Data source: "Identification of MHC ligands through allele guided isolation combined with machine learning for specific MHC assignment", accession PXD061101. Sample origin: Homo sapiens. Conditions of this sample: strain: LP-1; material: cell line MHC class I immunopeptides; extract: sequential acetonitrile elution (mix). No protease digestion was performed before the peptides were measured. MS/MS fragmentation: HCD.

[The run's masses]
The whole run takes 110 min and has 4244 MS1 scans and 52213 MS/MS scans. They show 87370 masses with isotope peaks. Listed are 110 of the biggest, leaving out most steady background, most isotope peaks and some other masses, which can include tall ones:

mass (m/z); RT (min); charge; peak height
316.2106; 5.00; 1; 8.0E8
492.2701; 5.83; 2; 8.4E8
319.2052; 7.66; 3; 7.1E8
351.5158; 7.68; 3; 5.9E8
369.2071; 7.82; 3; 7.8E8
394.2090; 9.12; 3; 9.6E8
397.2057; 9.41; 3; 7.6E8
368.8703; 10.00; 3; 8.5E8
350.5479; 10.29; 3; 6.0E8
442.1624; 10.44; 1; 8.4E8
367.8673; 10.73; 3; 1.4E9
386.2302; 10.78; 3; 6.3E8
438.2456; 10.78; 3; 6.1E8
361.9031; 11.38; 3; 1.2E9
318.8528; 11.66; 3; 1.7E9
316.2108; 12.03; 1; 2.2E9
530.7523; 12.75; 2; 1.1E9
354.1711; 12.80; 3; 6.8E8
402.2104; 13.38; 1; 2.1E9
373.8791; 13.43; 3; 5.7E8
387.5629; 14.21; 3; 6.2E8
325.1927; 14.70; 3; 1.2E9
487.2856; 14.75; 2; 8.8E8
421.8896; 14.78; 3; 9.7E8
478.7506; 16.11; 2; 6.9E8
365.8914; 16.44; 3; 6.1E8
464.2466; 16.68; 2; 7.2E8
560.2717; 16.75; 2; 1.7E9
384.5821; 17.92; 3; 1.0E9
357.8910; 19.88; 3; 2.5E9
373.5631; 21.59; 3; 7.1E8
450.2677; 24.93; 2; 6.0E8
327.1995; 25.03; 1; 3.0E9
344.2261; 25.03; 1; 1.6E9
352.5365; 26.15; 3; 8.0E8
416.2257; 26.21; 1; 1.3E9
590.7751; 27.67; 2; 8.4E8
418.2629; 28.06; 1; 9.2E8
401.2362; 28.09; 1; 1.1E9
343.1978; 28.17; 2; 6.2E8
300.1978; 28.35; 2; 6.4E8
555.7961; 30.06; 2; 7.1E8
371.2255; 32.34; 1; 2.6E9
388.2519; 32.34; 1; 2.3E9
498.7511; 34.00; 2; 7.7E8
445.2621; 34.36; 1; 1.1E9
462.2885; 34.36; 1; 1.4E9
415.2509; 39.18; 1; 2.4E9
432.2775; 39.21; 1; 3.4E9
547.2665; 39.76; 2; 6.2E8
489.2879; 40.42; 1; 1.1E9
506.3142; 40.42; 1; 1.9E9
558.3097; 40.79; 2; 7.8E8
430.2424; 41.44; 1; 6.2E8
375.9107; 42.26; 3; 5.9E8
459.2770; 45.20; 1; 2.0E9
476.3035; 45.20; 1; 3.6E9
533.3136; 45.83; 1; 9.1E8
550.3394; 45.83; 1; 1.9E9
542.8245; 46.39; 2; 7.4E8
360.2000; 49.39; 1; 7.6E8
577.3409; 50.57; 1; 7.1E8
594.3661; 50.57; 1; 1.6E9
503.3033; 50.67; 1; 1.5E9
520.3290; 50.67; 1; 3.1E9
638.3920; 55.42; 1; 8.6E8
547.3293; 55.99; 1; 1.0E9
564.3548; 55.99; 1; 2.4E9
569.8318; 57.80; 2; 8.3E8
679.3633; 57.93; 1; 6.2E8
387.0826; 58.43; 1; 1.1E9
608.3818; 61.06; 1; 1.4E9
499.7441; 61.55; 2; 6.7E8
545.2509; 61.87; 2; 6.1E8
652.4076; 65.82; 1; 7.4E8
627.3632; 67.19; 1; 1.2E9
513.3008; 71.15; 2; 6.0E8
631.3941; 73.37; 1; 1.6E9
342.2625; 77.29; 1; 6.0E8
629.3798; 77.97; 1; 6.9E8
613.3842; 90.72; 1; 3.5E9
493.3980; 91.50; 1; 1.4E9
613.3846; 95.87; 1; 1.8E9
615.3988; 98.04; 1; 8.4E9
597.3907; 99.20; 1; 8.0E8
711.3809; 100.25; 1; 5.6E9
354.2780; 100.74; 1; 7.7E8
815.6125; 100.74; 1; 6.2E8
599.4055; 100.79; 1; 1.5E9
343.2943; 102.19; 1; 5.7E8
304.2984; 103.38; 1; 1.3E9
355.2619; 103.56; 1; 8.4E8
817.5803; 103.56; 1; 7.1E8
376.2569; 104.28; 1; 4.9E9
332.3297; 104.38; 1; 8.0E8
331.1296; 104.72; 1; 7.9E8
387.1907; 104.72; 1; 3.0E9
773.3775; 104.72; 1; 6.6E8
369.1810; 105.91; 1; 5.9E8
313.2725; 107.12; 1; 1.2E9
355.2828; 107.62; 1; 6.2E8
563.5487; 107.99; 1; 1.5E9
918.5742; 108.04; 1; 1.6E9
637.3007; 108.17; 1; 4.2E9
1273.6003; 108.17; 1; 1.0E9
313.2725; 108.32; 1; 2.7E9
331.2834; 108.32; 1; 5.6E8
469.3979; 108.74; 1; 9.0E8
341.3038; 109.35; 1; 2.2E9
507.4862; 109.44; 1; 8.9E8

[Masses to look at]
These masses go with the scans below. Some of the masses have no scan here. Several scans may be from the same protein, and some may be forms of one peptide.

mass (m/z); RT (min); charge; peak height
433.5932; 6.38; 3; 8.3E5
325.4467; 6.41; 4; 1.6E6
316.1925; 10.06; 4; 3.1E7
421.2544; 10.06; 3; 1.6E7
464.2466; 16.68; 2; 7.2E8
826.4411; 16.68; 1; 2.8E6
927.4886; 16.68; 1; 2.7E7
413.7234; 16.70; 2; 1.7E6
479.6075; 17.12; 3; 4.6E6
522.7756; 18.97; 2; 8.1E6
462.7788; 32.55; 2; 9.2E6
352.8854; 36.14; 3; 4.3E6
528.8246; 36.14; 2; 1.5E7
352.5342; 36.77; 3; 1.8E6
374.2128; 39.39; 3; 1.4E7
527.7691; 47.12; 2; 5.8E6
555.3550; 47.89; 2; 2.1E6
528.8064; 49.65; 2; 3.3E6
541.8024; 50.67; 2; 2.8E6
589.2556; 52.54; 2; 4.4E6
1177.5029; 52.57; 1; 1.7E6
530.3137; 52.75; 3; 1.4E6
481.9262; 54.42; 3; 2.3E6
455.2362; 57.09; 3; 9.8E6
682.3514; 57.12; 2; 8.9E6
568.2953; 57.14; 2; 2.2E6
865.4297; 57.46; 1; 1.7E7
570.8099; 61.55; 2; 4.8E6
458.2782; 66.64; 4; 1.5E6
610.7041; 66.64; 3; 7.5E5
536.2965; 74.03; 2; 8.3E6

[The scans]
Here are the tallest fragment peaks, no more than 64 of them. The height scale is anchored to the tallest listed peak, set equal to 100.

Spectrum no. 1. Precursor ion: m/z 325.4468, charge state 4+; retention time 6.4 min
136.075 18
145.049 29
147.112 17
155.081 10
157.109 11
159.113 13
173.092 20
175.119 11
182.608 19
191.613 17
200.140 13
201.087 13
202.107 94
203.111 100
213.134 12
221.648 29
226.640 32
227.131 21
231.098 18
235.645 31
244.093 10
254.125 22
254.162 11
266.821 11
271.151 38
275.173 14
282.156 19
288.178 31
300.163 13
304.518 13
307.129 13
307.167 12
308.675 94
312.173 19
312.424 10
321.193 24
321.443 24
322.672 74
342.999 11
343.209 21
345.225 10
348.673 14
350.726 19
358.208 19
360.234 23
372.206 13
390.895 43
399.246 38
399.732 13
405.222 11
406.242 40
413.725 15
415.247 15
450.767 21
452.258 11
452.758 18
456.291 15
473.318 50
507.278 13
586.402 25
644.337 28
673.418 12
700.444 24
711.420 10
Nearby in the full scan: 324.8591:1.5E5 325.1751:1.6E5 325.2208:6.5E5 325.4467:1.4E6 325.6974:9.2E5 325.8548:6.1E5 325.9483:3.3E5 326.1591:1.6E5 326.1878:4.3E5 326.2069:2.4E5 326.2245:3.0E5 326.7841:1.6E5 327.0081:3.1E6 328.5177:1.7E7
Interpretation: RNKAENLLRGK
Posterior probability: 0.99
Close rivals: n/a
Protein: Phosphatidylinositol 3-kinase regulatory subunit alpha (PIK3R1, P27986)
Annotation:
y1 147.11
y3 360.23
y4 473.32
y5 586.40
y6 700.44
y6²⁺ 350.73
y7²⁺ 415.25
y8²⁺ 450.77
b2 271.15
b3 399.25
b4²⁺ 235.65
b5²⁺ 300.16
b7²⁺ 413.73
y3-NH3 343.21
y4-NH3 456.29
y7-H2O²⁺ 406.24
b2-NH3 254.13
b3-NH3²⁺ 191.61
b4-H2O²⁺ 226.64
b4-NH3²⁺ 227.13
b6-NH3²⁺ 348.67
precursor-NH3⁴⁺ 321.19
precursor-NH3⁴⁺+i 321.44

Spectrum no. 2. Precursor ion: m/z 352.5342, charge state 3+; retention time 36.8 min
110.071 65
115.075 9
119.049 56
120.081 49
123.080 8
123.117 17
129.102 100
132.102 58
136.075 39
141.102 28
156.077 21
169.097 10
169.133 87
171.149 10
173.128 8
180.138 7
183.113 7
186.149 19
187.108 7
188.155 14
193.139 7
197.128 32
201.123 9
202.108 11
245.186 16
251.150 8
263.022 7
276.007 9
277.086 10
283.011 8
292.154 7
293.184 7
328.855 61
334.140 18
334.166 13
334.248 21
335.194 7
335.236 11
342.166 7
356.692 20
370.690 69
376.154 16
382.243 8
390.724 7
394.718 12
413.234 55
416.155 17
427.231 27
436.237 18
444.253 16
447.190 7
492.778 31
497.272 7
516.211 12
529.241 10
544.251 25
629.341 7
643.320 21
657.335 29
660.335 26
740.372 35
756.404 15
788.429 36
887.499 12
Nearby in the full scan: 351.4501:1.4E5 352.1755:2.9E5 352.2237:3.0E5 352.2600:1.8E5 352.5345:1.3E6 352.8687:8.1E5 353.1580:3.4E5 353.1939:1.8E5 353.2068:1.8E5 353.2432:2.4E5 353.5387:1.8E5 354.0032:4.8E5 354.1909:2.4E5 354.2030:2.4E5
Interpretation: APVKYDHIL
Posterior probability: 0.99
Close rivals: n/a
Protein: Protein salvador homolog 1 (SAV1, Q9H4B6)
Annotation:
y1 132.10
y2 245.19
y3 382.24
y4 497.27
y5 660.34
y6 788.43
y6²⁺ 394.72
y7 887.50
y7²⁺ 444.25
y8²⁺ 492.78
y8³⁺ 328.86
b2 169.10
a2 141.10
YDH internal 416.16
YDHI internal 529.24
KYDH internal 544.25
PVKYDH internal 740.37
imm H 110.07
imm Y 136.08

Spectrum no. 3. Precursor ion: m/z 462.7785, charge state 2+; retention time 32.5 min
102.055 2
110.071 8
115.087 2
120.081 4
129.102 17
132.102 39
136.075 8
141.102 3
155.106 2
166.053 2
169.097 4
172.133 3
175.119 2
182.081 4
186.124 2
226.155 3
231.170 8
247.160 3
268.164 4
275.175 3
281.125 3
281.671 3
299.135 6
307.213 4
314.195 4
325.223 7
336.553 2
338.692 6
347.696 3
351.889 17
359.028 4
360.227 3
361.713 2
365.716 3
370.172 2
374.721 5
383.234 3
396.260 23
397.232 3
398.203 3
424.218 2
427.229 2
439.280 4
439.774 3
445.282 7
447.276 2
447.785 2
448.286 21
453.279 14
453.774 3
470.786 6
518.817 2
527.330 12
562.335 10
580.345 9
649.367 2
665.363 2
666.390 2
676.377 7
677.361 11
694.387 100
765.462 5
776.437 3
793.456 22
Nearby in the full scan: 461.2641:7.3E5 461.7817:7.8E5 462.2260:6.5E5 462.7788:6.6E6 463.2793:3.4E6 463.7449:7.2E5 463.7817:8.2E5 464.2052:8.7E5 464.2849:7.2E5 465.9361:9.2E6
Interpretation: KPVAPSNVL
Posterior probability: 0.99
Close rivals: n/a
Protein: DNA-directed RNA polymerase III subunit RPC5 (POLR3E, Q9NVU0)
Annotation:
y1 132.10
y2 231.17
b2 226.16
b3 325.22
b4 396.26
b5²⁺ 247.16
b6 580.35
b7 694.39
b7²⁺ 347.70
b8 793.46
b8²⁺ 397.23
b3-H2O 307.21
b6-H2O 562.34
b6-H2O²⁺ 281.67
b7-H2O 676.38
b7-NH3 677.36
b7-H2O²⁺ 338.69
a7 666.39
a8 765.46
precursor-H2O²⁺ 453.77
AP-CO internal 141.10
AP internal 169.10
PVA internal 268.16
PSN-H2O internal 281.13
PSN internal 299.14
APSN internal 370.17
PSNV internal 398.20

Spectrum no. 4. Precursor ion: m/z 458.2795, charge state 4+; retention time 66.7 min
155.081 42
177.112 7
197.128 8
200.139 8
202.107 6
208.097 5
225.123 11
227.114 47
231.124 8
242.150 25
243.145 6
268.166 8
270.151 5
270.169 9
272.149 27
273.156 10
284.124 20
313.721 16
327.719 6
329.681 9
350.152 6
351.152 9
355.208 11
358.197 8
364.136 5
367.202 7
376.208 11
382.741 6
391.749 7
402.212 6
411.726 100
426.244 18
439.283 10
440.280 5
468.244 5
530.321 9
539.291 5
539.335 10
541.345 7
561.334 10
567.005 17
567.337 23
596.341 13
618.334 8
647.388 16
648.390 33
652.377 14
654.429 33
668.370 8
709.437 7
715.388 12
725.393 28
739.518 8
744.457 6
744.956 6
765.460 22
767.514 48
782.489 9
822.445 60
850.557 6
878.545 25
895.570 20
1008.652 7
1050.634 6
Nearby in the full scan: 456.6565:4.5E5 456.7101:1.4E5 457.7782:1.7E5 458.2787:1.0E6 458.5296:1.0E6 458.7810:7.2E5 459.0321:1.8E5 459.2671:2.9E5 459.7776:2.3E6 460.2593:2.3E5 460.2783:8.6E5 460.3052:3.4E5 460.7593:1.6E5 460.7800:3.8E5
Interpretation: IQTAVRLLLPGELAKHA
Posterior probability: 0.99
Close rivals: n/a
Protein: Histone H2B type 1-D (H2BC5, P58876) (or a close relative)
Annotation:
y2 227.11
y3 355.21
y4 426.24
y5 539.34
y5²⁺ 270.17
y6 668.37
y7 725.39
y8 822.45
y8²⁺ 411.73
y14²⁺ 744.46
y15³⁺ 530.32
b2 242.15
b7 782.49
b7²⁺ 391.75
b8 895.57
b9 1008.65
b2-NH3 225.12
b6-NH3 652.38
b7-NH3 765.46
b7-H2O²⁺ 382.74
b8-NH3 878.55
b8-H2O²⁺ 439.28
PG internal 155.08
AK internal 200.14
LPG internal 268.17
PGE internal 284.12
PGELA internal 468.24
PGELAK internal 596.34
y14²⁺+i 744.96

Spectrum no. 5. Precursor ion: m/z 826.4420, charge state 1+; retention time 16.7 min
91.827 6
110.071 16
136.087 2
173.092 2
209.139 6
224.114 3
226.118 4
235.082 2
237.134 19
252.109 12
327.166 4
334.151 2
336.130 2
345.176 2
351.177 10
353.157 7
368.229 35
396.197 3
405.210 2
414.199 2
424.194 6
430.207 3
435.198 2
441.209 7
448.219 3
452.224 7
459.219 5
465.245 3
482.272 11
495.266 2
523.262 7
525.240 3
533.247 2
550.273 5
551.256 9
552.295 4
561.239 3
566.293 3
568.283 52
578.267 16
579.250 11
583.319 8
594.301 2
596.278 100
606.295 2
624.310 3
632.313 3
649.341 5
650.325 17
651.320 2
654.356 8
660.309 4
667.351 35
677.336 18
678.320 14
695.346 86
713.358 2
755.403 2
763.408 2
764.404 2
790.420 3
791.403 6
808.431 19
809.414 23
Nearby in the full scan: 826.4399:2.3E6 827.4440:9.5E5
Interpretation: ATATNHVL
Posterior probability: 0.99
Close rivals: n/a
Protein: ATP-dependent DNA helicase Q1 (RECQL, P46063)
Annotation:
y3 368.23
y4 482.27
y5 583.32
y6 654.36
y7 755.40
b2 173.09
b4 345.18
b5 459.22
b6 596.28
b7 695.35
y4-NH3 465.25
y5-NH3 566.29
b4-H2O 327.17
b5-H2O 441.21
b6-H2O 578.27
b6-NH3 579.25
b7-H2O 677.34
b7-NH3 678.32
a6 568.28
a7 667.35
precursor-H2O 808.43
precursor-NH3 809.41
HV-CO internal 209.14
NH-CO internal 224.11
HV internal 237.13
NH internal 252.11
NHV internal 351.18
TNH internal 353.16
ATNH internal 424.19
TNHV internal 452.22
imm H 110.07

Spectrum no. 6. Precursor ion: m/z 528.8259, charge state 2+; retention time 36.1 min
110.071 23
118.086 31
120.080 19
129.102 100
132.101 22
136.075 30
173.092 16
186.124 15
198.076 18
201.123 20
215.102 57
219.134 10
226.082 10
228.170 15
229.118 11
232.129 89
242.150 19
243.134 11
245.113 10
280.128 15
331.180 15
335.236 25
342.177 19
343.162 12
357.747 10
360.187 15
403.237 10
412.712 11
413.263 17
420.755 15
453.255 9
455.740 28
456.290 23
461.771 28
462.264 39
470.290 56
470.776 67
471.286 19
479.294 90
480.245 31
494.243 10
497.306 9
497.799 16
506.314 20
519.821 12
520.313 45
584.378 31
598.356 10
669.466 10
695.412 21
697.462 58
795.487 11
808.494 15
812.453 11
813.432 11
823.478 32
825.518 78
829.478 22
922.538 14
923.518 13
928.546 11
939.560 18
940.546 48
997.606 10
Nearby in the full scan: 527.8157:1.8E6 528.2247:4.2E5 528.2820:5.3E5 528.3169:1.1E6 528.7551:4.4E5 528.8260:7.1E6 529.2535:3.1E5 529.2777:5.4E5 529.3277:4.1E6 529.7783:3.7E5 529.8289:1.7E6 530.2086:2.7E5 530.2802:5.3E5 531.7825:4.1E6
Interpretation: KVKDILQNV
Posterior probability: 0.99
Close rivals: n/a
Protein: ATP-dependent DNA helicase Q1 (RECQL, P46063)
Annotation:
y1 118.09
y2 232.13
y3 360.19
y7 829.48
y8 928.55
b2 228.17
b5 584.38
b6 697.46
b7 825.52
b7²⁺ 413.26
b8 939.56
b8²⁺ 470.29
y2-NH3 215.10
y3-H2O 342.18
y3-NH3 343.16
y7-NH3 812.45
b7-NH3 808.49
b8-NH3 922.54
b8-NH3²⁺ 461.77
a6 669.47
precursor-H2O²⁺ 519.82
precursor-NH3²⁺ 520.31
DI-CO internal 201.12
DI internal 229.12
LQ internal 242.15

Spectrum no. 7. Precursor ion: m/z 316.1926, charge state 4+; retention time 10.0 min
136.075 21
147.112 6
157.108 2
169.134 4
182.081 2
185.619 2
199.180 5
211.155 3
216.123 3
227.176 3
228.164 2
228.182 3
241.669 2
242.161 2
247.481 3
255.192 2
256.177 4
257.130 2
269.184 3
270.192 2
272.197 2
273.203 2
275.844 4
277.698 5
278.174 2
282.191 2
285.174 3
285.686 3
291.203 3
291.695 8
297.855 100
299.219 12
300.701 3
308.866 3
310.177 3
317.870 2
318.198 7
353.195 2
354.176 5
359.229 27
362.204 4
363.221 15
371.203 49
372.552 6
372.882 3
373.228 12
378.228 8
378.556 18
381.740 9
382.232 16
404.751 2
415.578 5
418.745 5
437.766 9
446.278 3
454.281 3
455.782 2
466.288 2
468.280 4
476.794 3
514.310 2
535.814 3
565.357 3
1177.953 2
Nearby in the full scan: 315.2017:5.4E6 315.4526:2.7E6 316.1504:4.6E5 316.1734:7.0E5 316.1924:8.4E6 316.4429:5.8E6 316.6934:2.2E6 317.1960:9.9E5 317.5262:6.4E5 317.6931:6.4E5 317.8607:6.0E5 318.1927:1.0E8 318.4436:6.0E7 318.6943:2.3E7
Interpretation: RVDGRRLVYK
Posterior probability: 0.98
Close rivals: n/a
Protein: ETS homologous factor (EHF, Q9NZC4) (or a close relative)
Annotation:
y1 147.11
y2 310.18
y7²⁺ 446.28
y7³⁺ 297.86
b2 256.18
b3 371.20
b6³⁺ 247.48
b7³⁺ 285.17
b8²⁺ 476.79
b8³⁺ 318.20
b9³⁺ 372.55
y7-NH3²⁺ 437.77
b3-H2O 353.20
b3-NH3 354.18
b6-NH3²⁺ 362.20
b7-NH3²⁺ 418.75
b8-NH3²⁺ 468.28
a2 228.18
RL internal 270.19
imm Y 136.08

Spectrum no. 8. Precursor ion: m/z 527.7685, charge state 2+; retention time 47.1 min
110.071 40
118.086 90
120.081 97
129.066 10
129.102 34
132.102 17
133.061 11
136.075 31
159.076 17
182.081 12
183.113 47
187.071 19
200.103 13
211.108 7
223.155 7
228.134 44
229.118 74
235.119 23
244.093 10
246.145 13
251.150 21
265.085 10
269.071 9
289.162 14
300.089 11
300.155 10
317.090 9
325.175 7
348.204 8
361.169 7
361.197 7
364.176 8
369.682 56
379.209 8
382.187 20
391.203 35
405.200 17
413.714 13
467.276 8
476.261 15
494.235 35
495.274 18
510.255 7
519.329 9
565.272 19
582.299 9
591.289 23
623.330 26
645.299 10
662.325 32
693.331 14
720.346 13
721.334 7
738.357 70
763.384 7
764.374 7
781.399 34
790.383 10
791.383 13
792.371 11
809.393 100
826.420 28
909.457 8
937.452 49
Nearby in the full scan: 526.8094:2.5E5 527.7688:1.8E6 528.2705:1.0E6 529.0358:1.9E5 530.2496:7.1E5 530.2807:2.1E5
Interpretation: FPHLQDAQV
Posterior probability: 0.99
Close rivals: n/a
Protein: Exportin-1 (XPO1, O14980)
Annotation:
y1 118.09
y2 246.15
b3 382.19
b4 495.27
b5 623.33
b6 738.36
b6²⁺ 369.68
b7 809.39
b7²⁺ 405.20
b8 937.45
y2-H2O 228.13
y2-NH3 229.12
y3-NH3 300.16
b3-H2O 364.18
b6-H2O 720.35
b6-NH3 721.33
b6-NH3²⁺ 361.17
b7-H2O 791.38
b7-NH3 792.37
a4 467.28
a7 781.40
a8 909.46
DA-CO internal 159.08
DA internal 187.07
AQ internal 200.10
HL-CO internal 223.16
PH internal 235.12
QD internal 244.09
HL internal 251.15
PHL internal 348.20
HLQ internal 379.21
PHLQ internal 476.26
HLQD internal 494.24
PHLQD internal 591.29
PHLQDA internal 662.33
imm H 110.07
imm F 120.08

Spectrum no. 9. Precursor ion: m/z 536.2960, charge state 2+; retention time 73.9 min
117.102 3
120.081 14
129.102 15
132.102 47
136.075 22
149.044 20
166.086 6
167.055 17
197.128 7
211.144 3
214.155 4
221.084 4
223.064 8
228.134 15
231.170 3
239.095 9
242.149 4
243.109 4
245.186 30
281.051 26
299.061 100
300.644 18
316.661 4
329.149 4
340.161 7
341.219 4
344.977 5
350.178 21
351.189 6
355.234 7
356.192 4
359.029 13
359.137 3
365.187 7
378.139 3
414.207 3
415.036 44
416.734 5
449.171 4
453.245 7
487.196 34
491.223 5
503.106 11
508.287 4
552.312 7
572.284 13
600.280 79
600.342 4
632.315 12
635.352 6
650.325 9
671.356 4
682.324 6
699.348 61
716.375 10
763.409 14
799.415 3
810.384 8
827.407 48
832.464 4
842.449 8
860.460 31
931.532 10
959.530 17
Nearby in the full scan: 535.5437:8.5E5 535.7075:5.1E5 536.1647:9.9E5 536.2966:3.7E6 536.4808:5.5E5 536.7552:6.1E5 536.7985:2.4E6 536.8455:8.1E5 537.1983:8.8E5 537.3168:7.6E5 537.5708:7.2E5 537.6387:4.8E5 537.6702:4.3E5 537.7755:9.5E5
Interpretation: M(+15.99)PNQIVQIL
Posterior probability: 0.99
Close rivals: n/a
Protein: RNA 5'-monophosphate methyltransferase (BCDIN3D, Q7Z5W3)
Annotation:
y1 132.10
y2 245.19
b3 359.14
b4 487.20
b5 600.28
b6 699.35
b7 827.41
y3-H2O 355.23
b6-CH4SO 635.35
b6-NH3 682.32
b7-CH4SO 763.41
b7-NH3 810.38
a5 572.28
a6 671.36
a7 799.42
PNQ internal 340.16
QIV internal 341.22
NQI internal 356.19
PNQI internal 453.25
PNQIV internal 552.31

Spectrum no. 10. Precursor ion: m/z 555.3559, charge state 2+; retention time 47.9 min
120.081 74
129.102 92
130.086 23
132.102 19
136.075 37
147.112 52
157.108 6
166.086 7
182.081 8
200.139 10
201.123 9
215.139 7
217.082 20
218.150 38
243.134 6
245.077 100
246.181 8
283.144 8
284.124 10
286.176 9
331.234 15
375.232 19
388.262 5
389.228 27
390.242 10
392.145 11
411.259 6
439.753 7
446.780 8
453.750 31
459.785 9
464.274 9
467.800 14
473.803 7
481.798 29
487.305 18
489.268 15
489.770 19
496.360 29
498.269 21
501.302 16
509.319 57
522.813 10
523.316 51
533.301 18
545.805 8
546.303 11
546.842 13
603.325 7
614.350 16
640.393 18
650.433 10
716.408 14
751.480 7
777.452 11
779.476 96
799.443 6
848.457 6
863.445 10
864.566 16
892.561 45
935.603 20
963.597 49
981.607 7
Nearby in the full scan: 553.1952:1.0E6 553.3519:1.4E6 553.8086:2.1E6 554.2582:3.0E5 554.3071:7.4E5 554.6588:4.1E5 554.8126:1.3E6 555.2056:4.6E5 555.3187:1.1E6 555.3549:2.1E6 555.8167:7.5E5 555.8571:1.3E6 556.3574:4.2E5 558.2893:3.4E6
Interpretation: RLLLPGELAK
Posterior probability: 0.99
Close rivals: n/a
Protein: Histone H2B type 1-D (H2BC5, P58876) (or a close relative)
Annotation:
y1 147.11
y2 218.15
y3 331.23
y6 614.35
b4 496.36
b6 650.43
b7 779.48
b7²⁺ 390.24
b8 892.56
b8²⁺ 446.78
b9 963.60
y1-H2O 129.10
y1-NH3 130.09
y2-H2O 200.14
y2-NH3 201.12
a7 751.48
a8 864.57
a9 935.60
precursor-NH3²⁺ 546.84
PGE internal 284.12

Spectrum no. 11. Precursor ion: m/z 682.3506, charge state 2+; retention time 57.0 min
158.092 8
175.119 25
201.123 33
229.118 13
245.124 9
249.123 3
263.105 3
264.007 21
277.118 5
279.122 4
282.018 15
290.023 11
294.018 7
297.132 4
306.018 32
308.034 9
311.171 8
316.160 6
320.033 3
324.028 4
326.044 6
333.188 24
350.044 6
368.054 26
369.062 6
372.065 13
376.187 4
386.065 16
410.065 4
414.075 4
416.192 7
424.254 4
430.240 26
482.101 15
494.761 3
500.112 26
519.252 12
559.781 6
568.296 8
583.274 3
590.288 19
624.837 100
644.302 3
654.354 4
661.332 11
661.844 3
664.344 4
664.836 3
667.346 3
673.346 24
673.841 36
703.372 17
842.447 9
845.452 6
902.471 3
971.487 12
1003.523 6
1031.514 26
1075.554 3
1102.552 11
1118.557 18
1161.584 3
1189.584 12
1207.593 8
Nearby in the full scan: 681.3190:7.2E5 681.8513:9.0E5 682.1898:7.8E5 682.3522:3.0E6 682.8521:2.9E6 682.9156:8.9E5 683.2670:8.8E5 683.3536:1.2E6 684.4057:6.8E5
Interpretation: DIFERIAGEASR
Posterior probability: 0.99
Close rivals: n/a
Protein: Histone H2B type 1-D (H2BC5, P58876) (or a close relative)
Annotation:
y1 175.12
y3 333.19
y5 519.25
y6 590.29
y7 703.37
y8²⁺ 430.24
y9²⁺ 494.76
y10²⁺ 568.30
y11²⁺ 624.84
b2 229.12
b3 376.19
b5 661.33
b7 845.45
b8 902.47
b9 1031.51
b10 1102.55
b11 1189.58
y1-NH3 158.09
y2-NH3 245.12
y3-NH3 316.16
y8-NH3 842.45
y9-NH3 971.49
y10-NH3 1118.56
y10-NH3²⁺ 559.78
b5-NH3 644.30
a2 201.12
a9 1003.52
a11 1161.58
precursor-H2O²⁺ 673.35
precursor-NH3²⁺ 673.84
FE-CO internal 249.12
FE internal 277.12

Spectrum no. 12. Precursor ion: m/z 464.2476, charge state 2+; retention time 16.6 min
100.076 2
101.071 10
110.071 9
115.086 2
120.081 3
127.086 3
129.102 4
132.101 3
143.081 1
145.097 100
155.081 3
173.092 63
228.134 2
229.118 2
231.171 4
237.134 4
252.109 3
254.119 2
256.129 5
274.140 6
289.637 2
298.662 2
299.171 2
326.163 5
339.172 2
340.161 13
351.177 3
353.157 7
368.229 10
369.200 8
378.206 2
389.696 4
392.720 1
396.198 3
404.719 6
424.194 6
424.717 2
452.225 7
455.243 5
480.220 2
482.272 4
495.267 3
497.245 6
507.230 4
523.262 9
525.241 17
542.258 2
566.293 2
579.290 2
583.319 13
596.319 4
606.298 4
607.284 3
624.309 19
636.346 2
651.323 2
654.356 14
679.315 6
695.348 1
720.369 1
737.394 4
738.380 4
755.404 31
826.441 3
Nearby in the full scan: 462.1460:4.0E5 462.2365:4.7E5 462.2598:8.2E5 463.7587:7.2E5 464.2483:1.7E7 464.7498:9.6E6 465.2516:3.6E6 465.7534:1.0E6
Relative to scan 5, this peptide measures about 101.05 Da heavier. The peaks in common include scan 5's y3, y4, y5, y6 and y7. Shifted by that mass: scan 5's b2 to 274.14 (b3 here).
Interpretation: TATATNHVL
Posterior probability: 0.99
Close rivals: n/a
Protein: ATP-dependent DNA helicase Q1 (RECQL, P46063)
Annotation:
y1 132.10
y2 231.17
y3 368.23
y4 482.27
y5 583.32
y6 654.36
y7 755.40
y7²⁺ 378.21
y8 826.44
b2 173.09
b3 274.14
y5-NH3 566.29
y6-H2O 636.35
y7-H2O 737.39
y7-NH3 738.38
y7-H2O²⁺ 369.20
y8-H2O²⁺ 404.72
b2-H2O 155.08
b3-H2O 256.13
b6-H2O 542.26
b7-H2O 679.32
b7-H2O²⁺ 340.16
b8-H2O²⁺ 389.70
a2 145.10
precursor-H2O²⁺ 455.24
HV internal 237.13
NH internal 252.11
NHV internal 351.18
TNH internal 353.16
ATNH internal 424.19
TNHV internal 452.23
imm H 110.07

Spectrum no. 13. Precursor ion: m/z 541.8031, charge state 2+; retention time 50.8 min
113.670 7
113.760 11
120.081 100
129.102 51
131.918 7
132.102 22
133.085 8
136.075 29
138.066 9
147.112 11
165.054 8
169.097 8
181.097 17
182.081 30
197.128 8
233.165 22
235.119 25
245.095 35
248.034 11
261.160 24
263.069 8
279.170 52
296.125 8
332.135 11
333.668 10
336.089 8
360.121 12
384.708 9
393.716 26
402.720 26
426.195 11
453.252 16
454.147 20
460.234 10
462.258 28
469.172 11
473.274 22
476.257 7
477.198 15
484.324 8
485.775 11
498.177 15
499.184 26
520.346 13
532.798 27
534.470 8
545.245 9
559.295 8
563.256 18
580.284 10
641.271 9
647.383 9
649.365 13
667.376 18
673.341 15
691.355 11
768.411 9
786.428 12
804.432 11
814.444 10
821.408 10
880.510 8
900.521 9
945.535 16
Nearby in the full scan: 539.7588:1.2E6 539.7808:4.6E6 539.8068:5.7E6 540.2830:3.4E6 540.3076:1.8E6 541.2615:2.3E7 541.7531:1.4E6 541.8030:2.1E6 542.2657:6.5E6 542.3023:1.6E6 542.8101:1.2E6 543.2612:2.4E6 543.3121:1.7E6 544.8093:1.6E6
Interpretation: HPDNVKLFL
Posterior probability: 0.99
Close rivals: n/a
Protein: Cyclin-dependent kinase 14 (CDK14, O94921)
Annotation:
y1 132.10
y2 279.17
y4 520.35
y8 945.54
y8²⁺ 473.27
b2 235.12
b5 563.26
b6 691.36
b7 804.43
b7²⁺ 402.72
b8²⁺ 476.26
y2-H2O 261.16
b3-H2O 332.14
b5-H2O 545.25
b6-H2O 673.34
b7-H2O 786.43
b7-H2O²⁺ 393.72
precursor-H2O²⁺ 532.80
PDNV internal 426.20
PDNVKL internal 667.38
imm F 120.08

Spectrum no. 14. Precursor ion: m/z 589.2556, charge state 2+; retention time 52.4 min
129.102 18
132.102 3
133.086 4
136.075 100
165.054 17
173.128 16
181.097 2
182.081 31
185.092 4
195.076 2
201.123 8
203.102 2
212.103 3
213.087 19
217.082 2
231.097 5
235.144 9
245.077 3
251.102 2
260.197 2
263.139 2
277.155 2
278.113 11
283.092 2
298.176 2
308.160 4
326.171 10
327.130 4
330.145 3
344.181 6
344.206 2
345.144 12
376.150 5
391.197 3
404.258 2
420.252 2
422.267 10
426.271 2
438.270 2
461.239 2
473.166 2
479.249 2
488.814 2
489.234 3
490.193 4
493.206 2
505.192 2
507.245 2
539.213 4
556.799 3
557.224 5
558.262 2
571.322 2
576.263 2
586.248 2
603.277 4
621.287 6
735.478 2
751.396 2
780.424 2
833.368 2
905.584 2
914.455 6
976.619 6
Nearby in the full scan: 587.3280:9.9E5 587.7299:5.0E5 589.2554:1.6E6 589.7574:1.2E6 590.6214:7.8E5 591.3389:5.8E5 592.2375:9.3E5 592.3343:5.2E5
Interpretation: ETIYNPDYY
Posterior probability: 0.99
Close rivals: n/a
Protein: Histidine protein methyltransferase 1 homolog (METTL18, O95568)
Annotation:
y1 182.08
y2 345.14
y4 557.22
b2 231.10
b3 344.18
b4 507.25
b5 621.29
b7 833.37
y4-H2O 539.21
b2-H2O 213.09
b3-H2O 326.17
b4-H2O 489.23
b5-H2O 603.28
a2 203.10
a4 479.25
NP internal 212.10
IY internal 277.16
YN internal 278.11
NPD internal 327.13
PDY internal 376.15
IYN internal 391.20
YNPD internal 490.19
imm Y 136.08

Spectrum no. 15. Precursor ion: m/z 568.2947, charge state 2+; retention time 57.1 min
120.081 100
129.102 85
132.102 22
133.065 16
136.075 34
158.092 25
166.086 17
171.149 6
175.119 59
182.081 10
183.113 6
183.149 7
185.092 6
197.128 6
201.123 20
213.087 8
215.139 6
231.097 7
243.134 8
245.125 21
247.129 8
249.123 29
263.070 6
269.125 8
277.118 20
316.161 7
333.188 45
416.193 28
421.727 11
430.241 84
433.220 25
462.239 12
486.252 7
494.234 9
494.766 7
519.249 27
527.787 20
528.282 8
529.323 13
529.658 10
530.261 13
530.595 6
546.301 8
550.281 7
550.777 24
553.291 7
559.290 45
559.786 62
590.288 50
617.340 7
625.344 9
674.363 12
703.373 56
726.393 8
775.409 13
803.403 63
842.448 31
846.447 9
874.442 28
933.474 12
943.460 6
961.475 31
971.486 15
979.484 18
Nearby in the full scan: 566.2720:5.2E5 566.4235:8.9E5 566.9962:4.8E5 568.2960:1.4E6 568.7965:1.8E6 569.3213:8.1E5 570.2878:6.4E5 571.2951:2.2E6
Relative to scan 11, this peptide measures about 228.11 Da lighter. Shared peaks include that scan's y1, y3, y5, y6, y7, y8²⁺ and y9²⁺. Shifted by that mass: that scan's b5 to 433.22 (b3 here), b7 to 617.34 (b5 here), b8 to 674.36 (b6 here), b9 to 803.40 (b7 here), b10 to 874.44 (b8 here).
Interpretation: FERIAGEASR
Posterior probability: 0.99
Close rivals: n/a
Protein: Histone H2B type 1-D (H2BC5, P58876) (or a close relative)
Annotation:
y1 175.12
y3 333.19
y5 519.25
y6 590.29
y7 703.37
y8²⁺ 430.24
y9²⁺ 494.77
b2 277.12
b3 433.22
b4 546.30
b5 617.34
b6 674.36
b7 803.40
b8 874.44
b9 961.48
y1-NH3 158.09
y2-NH3 245.13
y3-NH3 316.16
y8-NH3 842.45
y8-NH3²⁺ 421.73
y9-NH3 971.49
y9-NH3²⁺ 486.25
b3-NH3 416.19
b9-H2O 943.46
a2 249.12
a7 775.41
a8 846.45
a9 933.47
precursor-H2O²⁺ 559.29
precursor-NH3²⁺ 559.79
imm F 120.08

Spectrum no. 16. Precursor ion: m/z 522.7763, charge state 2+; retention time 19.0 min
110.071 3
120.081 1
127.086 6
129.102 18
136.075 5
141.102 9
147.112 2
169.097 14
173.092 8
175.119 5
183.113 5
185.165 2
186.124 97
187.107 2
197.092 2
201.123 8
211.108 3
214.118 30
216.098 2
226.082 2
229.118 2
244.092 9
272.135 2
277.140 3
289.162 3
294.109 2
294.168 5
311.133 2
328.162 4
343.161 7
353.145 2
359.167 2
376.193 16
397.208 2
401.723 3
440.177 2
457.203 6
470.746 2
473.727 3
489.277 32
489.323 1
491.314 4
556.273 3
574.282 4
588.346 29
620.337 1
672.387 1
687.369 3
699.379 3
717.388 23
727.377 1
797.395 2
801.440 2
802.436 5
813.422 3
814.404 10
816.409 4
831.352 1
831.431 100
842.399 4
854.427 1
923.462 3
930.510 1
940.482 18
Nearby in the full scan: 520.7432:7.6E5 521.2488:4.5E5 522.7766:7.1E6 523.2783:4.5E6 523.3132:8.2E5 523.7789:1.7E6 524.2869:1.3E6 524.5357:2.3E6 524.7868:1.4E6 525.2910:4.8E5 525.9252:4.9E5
Interpretation: NVNEVISNR
Posterior probability: 0.99
Close rivals: n/a
Protein: Fumarate hydratase, mitochondrial (FH, P07954)
Annotation:
y1 175.12
y2 289.16
y3 376.19
y4 489.28
y5 588.35
y6 717.39
y7 831.43
b2 214.12
b3 328.16
b4 457.20
b5 556.27
y2-NH3 272.14
y3-NH3 359.17
y6-H2O 699.38
y7-H2O 813.42
y7-NH3 814.40
b2-NH3 197.09
b3-NH3 311.13
b4-NH3 440.18
a2 186.12
IS-H2O internal 183.11
IS internal 201.12
EV-H2O internal 211.11
NE-CO internal 216.10
NE-H2O internal 226.08
EV internal 229.12
NE internal 244.09
VNE internal 343.16

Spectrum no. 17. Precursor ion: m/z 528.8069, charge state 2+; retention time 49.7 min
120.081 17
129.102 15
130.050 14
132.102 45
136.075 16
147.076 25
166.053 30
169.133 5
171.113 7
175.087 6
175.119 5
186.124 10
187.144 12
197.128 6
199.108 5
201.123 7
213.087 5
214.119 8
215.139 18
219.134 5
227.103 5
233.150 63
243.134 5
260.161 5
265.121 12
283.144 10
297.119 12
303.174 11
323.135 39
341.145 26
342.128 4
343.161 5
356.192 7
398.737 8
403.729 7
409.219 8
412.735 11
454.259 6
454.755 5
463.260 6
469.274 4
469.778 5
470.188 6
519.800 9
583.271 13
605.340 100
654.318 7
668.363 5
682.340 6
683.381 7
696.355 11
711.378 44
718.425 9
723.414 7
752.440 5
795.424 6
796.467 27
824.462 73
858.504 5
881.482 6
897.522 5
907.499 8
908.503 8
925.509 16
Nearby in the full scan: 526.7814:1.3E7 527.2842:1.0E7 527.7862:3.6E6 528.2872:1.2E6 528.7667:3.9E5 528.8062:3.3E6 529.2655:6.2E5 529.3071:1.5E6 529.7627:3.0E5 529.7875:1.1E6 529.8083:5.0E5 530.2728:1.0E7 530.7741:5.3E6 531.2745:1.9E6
Interpretation: TPIRDGALTL
Posterior probability: 0.90
Close rivals: n/a
Protein: Histidine protein methyltransferase 1 homolog (METTL18, O95568)
Annotation:
y1 132.10
y2 233.15
y8 858.50
b2 199.11
b7 711.38
b7²⁺ 356.19
b8 824.46
b8²⁺ 412.74
b9 925.51
b9²⁺ 463.26
y2-H2O 215.14
y9-H2O²⁺ 469.27
b8-H2O²⁺ 403.73
b9-H2O 907.50
a2 171.11
a7 683.38
a8 796.47
precursor-H2O²⁺ 519.80
y9-H2O²⁺+i 469.78
b9-H2O+i 908.50

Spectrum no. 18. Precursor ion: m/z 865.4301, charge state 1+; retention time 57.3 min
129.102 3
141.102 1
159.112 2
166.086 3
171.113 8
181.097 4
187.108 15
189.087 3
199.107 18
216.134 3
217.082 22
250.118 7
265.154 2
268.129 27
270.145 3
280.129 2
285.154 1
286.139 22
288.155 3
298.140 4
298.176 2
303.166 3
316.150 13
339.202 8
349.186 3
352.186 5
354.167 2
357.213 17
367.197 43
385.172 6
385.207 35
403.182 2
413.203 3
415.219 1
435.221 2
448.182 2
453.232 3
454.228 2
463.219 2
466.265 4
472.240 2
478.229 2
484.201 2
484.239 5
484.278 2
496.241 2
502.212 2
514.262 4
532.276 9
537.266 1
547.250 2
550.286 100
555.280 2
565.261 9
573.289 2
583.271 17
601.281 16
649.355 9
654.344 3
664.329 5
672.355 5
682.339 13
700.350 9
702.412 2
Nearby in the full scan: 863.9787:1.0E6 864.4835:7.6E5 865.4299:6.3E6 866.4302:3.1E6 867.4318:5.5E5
Interpretation: SEVPTSVF
Posterior probability: 0.99
Close rivals: n/a
Protein: Nucleolar protein 56 (NOP56, O00567)
Annotation:
y1 166.09
y2 265.15
y3 352.19
y4 453.23
y5 550.29
y6 649.36
b2 217.08
b3 316.15
b4 413.20
b6 601.28
b7 700.35
y4-H2O 435.22
y5-H2O 532.28
b5-H2O 496.24
b6-H2O 583.27
b7-H2O 682.34
a2 189.09
a3 288.16
a4 385.21
a6 573.29
a7 672.36
SV-CO internal 159.11
PT-CO internal 171.11
PT-H2O internal 181.10
SV internal 187.11
PT internal 199.11
PTS-H2O internal 268.13
PTS internal 286.14
VPT internal 298.18

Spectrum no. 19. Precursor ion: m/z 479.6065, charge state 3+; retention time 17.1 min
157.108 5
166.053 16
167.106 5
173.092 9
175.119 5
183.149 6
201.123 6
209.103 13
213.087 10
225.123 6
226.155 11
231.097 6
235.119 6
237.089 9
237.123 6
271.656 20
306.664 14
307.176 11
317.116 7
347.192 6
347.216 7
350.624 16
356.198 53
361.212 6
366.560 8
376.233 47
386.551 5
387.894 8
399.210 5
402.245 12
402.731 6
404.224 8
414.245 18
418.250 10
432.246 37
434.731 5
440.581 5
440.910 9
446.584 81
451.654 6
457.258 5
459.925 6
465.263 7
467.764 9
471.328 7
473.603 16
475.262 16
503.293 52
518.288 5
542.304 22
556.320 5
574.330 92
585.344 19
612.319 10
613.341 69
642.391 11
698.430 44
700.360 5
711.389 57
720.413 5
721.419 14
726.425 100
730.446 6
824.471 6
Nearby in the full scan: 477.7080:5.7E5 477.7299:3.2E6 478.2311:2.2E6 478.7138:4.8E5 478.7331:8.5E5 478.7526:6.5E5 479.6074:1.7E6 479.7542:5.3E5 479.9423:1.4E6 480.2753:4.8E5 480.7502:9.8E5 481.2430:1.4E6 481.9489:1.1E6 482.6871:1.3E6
Interpretation: RGTVQALHATGARV
Posterior probability: 0.99
Close rivals: n/a
Protein: L-xylulose reductase (DCXR, Q7Z4W1)
Annotation:
y4 402.25
y5 503.29
y6 574.33
y7 711.39
y7²⁺ 356.20
y8 824.47
b4 414.25
b5 542.30
b5²⁺ 271.66
b6 613.34
b6²⁺ 307.18
b7 726.43
b8²⁺ 432.25
b9²⁺ 467.76
b10²⁺ 518.29
y6-H2O 556.32
y7-H2O²⁺ 347.19
y8-NH3²⁺ 404.22
a6 585.34
a7 698.43
precursor-H2O³⁺ 473.60
AT internal 173.09
TV internal 201.12
HA internal 209.10

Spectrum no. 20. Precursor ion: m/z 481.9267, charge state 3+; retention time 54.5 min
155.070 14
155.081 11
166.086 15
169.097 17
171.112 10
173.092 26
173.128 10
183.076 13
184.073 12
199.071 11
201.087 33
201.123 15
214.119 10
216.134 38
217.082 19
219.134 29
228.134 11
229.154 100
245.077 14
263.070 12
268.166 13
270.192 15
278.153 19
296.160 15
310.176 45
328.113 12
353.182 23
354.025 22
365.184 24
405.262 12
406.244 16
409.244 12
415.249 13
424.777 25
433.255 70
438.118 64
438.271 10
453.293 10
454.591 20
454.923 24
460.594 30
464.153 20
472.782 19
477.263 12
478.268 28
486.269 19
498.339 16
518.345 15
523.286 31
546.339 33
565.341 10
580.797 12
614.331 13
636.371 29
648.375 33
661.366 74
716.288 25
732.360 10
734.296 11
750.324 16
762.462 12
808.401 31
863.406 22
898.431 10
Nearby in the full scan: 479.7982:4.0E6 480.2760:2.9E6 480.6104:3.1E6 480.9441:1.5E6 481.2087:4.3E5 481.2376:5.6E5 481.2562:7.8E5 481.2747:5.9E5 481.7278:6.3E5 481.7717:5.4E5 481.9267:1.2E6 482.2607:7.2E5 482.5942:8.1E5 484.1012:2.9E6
Interpretation: RIYLDM(+15.99)LNVYK
Posterior probability: 0.99
Close rivals: n/a
Protein: Exportin-1 (XPO1, O14980)
Annotation:
y2 310.18
y3 409.24
y4 523.29
y5 636.37
y7 898.43
b2 270.19
b3 433.26
b4 546.34
b5 661.37
b6 808.40
b3-H2O 415.25
a3 405.26
a4 518.35
precursor-CH4SO³⁺ 460.59

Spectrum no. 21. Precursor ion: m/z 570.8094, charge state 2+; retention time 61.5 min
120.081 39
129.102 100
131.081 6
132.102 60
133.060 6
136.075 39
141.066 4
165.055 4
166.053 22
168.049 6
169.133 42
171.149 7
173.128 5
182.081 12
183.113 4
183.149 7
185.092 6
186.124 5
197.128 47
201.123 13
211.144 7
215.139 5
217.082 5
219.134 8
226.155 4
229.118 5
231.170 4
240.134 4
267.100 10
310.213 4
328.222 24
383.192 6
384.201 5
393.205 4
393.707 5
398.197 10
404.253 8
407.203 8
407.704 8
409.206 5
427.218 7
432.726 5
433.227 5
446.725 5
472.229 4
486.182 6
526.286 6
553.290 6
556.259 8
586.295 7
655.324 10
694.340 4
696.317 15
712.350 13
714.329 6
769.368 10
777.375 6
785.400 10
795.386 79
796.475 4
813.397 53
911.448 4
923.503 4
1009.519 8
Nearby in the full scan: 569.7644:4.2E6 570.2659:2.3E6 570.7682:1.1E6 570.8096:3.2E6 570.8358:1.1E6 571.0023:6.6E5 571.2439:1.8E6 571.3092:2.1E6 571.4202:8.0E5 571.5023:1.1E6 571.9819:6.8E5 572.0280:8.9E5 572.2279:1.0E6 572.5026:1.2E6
Interpretation: VPISEEGTPVL
Posterior probability: 0.99
Close rivals: n/a
Protein: Microtubule-actin cross-linking factor 1, isoforms 6/7 (MACF1, O94854)
Annotation:
y1 132.10
y2 231.17
y3 328.22
b2 197.13
b3 310.21
b5 526.29
b6 655.32
b7 712.35
b8 813.40
b10 1009.52
b7-H2O 694.34
b8-H2O 795.39
a2 169.13
a8 785.40
IS-CO internal 173.13
IS-H2O internal 183.11
PI-CO internal 183.15
IS internal 201.12
PI internal 211.14
SE internal 217.08
PISE internal 427.22
PISEE internal 556.26

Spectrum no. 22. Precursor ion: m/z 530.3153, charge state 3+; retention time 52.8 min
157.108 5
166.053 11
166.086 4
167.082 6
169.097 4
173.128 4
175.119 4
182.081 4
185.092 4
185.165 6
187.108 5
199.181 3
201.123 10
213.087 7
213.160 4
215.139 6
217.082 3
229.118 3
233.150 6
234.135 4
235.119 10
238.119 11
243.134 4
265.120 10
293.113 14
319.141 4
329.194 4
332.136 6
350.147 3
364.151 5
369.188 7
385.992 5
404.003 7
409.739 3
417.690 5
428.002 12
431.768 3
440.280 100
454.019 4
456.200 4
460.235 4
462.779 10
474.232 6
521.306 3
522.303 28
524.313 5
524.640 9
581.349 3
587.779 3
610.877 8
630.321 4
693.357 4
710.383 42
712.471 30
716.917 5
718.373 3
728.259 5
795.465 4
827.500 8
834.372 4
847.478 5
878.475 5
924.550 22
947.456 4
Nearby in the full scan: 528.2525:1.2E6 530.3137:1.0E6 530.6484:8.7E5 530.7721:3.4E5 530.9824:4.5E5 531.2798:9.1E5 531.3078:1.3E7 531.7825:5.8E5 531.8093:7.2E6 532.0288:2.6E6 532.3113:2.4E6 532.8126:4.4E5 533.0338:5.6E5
Interpretation: RPDLLDPALLRPGR
Posterior probability: 0.20
Close rivals: RPDIIDPAILRPGR (0.20); RPDILDPALLRPGR (0.20); RPDLIDPALLRPGR (0.20)
Protein: Transitional endoplasmic reticulum ATPase (VCP, P55072) (or a close relative)
Annotation, assuming the first:
y1 175.12
y3 329.19
y8²⁺ 440.28
y11²⁺ 610.88
y13²⁺ 716.92
b3 369.19
b6 710.38
b8 878.48
y1-H2O 157.11
y5-NH3 581.35
y8-NH3²⁺ 431.77
b6-NH3 693.36
precursor-H2O³⁺ 524.31
precursor-NH3³⁺ 524.64

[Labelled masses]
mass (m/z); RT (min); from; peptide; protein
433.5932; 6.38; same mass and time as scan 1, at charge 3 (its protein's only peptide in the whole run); RNKAENLLRGK; PIK3R1 (rests on one peptide)
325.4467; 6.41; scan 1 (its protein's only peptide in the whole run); RNKAENLLRGK; PIK3R1 (rests on one peptide)
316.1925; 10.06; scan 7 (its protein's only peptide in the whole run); RVDGRRLVYK; EHF (or a close relative) (rests on one peptide)
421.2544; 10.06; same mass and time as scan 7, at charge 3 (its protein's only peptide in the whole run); RVDGRRLVYK; EHF (or a close relative) (rests on one peptide)
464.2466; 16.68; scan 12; TATATNHVL; RECQL
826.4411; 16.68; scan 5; ATATNHVL; RECQL
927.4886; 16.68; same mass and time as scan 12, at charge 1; TATATNHVL; RECQL
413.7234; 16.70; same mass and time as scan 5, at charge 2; ATATNHVL; RECQL
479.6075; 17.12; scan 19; RGTVQALHATGARV; DCXR
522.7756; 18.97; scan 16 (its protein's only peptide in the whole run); NVNEVISNR; FH (rests on one peptide)
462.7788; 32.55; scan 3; KPVAPSNVL; POLR3E
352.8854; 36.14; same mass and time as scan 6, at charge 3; KVKDILQNV; RECQL
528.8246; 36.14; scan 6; KVKDILQNV; RECQL
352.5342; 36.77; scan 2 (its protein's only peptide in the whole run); APVKYDHIL; SAV1 (rests on one peptide)
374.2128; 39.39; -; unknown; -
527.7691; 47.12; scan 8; FPHLQDAQV; XPO1
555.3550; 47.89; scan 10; RLLLPGELAK; H2BC5 (or a close relative)
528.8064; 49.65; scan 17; TPIRDGALTL; METTL18
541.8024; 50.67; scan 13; HPDNVKLFL; CDK14
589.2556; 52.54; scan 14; ETIYNPDYY; METTL18
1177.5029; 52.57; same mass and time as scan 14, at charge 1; ETIYNPDYY; METTL18
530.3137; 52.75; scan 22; RPDLLDPALLRPGR (I or L uncertain); VCP (or a close relative)
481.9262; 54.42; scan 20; RIYLDM(+15.99)LNVYK; XPO1
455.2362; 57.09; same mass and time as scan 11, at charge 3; DIFERIAGEASR; H2BC5 (or a close relative)
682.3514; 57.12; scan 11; DIFERIAGEASR; H2BC5 (or a close relative)
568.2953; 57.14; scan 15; FERIAGEASR; H2BC5 (or a close relative)
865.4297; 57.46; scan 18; SEVPTSVF; NOP56
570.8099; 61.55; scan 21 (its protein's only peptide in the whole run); VPISEEGTPVL; MACF1 (rests on one peptide)
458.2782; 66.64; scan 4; IQTAVRLLLPGELAKHA; H2BC5 (or a close relative)
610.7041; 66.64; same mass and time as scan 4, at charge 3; IQTAVRLLLPGELAKHA; H2BC5 (or a close relative)
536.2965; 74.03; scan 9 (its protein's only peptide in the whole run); M(+15.99)PNQIVQIL; BCDIN3D (rests on one peptide)

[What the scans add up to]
- Scans 4, 10, 11 and 15: 4 peptides of Histone H2B type 1-D (H2BC5, P58876). These scans cover residues 69-80 and 95-111 of its 126 residues. Each could also come from a close relative.
- Scans 5, 6 and 12: 3 peptides of ATP-dependent DNA helicase Q1 (RECQL, P46063). These scans cover residues 78-86 and 254-262 of its 649 residues.
- Scans 8 and 20: 2 peptides of Exportin-1 (XPO1, O14980). These scans cover residues 712-722 and 986-994 of its 1071 residues.
- Scans 14 and 17: 2 peptides of Histidine protein methyltransferase 1 homolog (METTL18, O95568). These scans cover residues 18-27 and 294-302 of its 372 residues.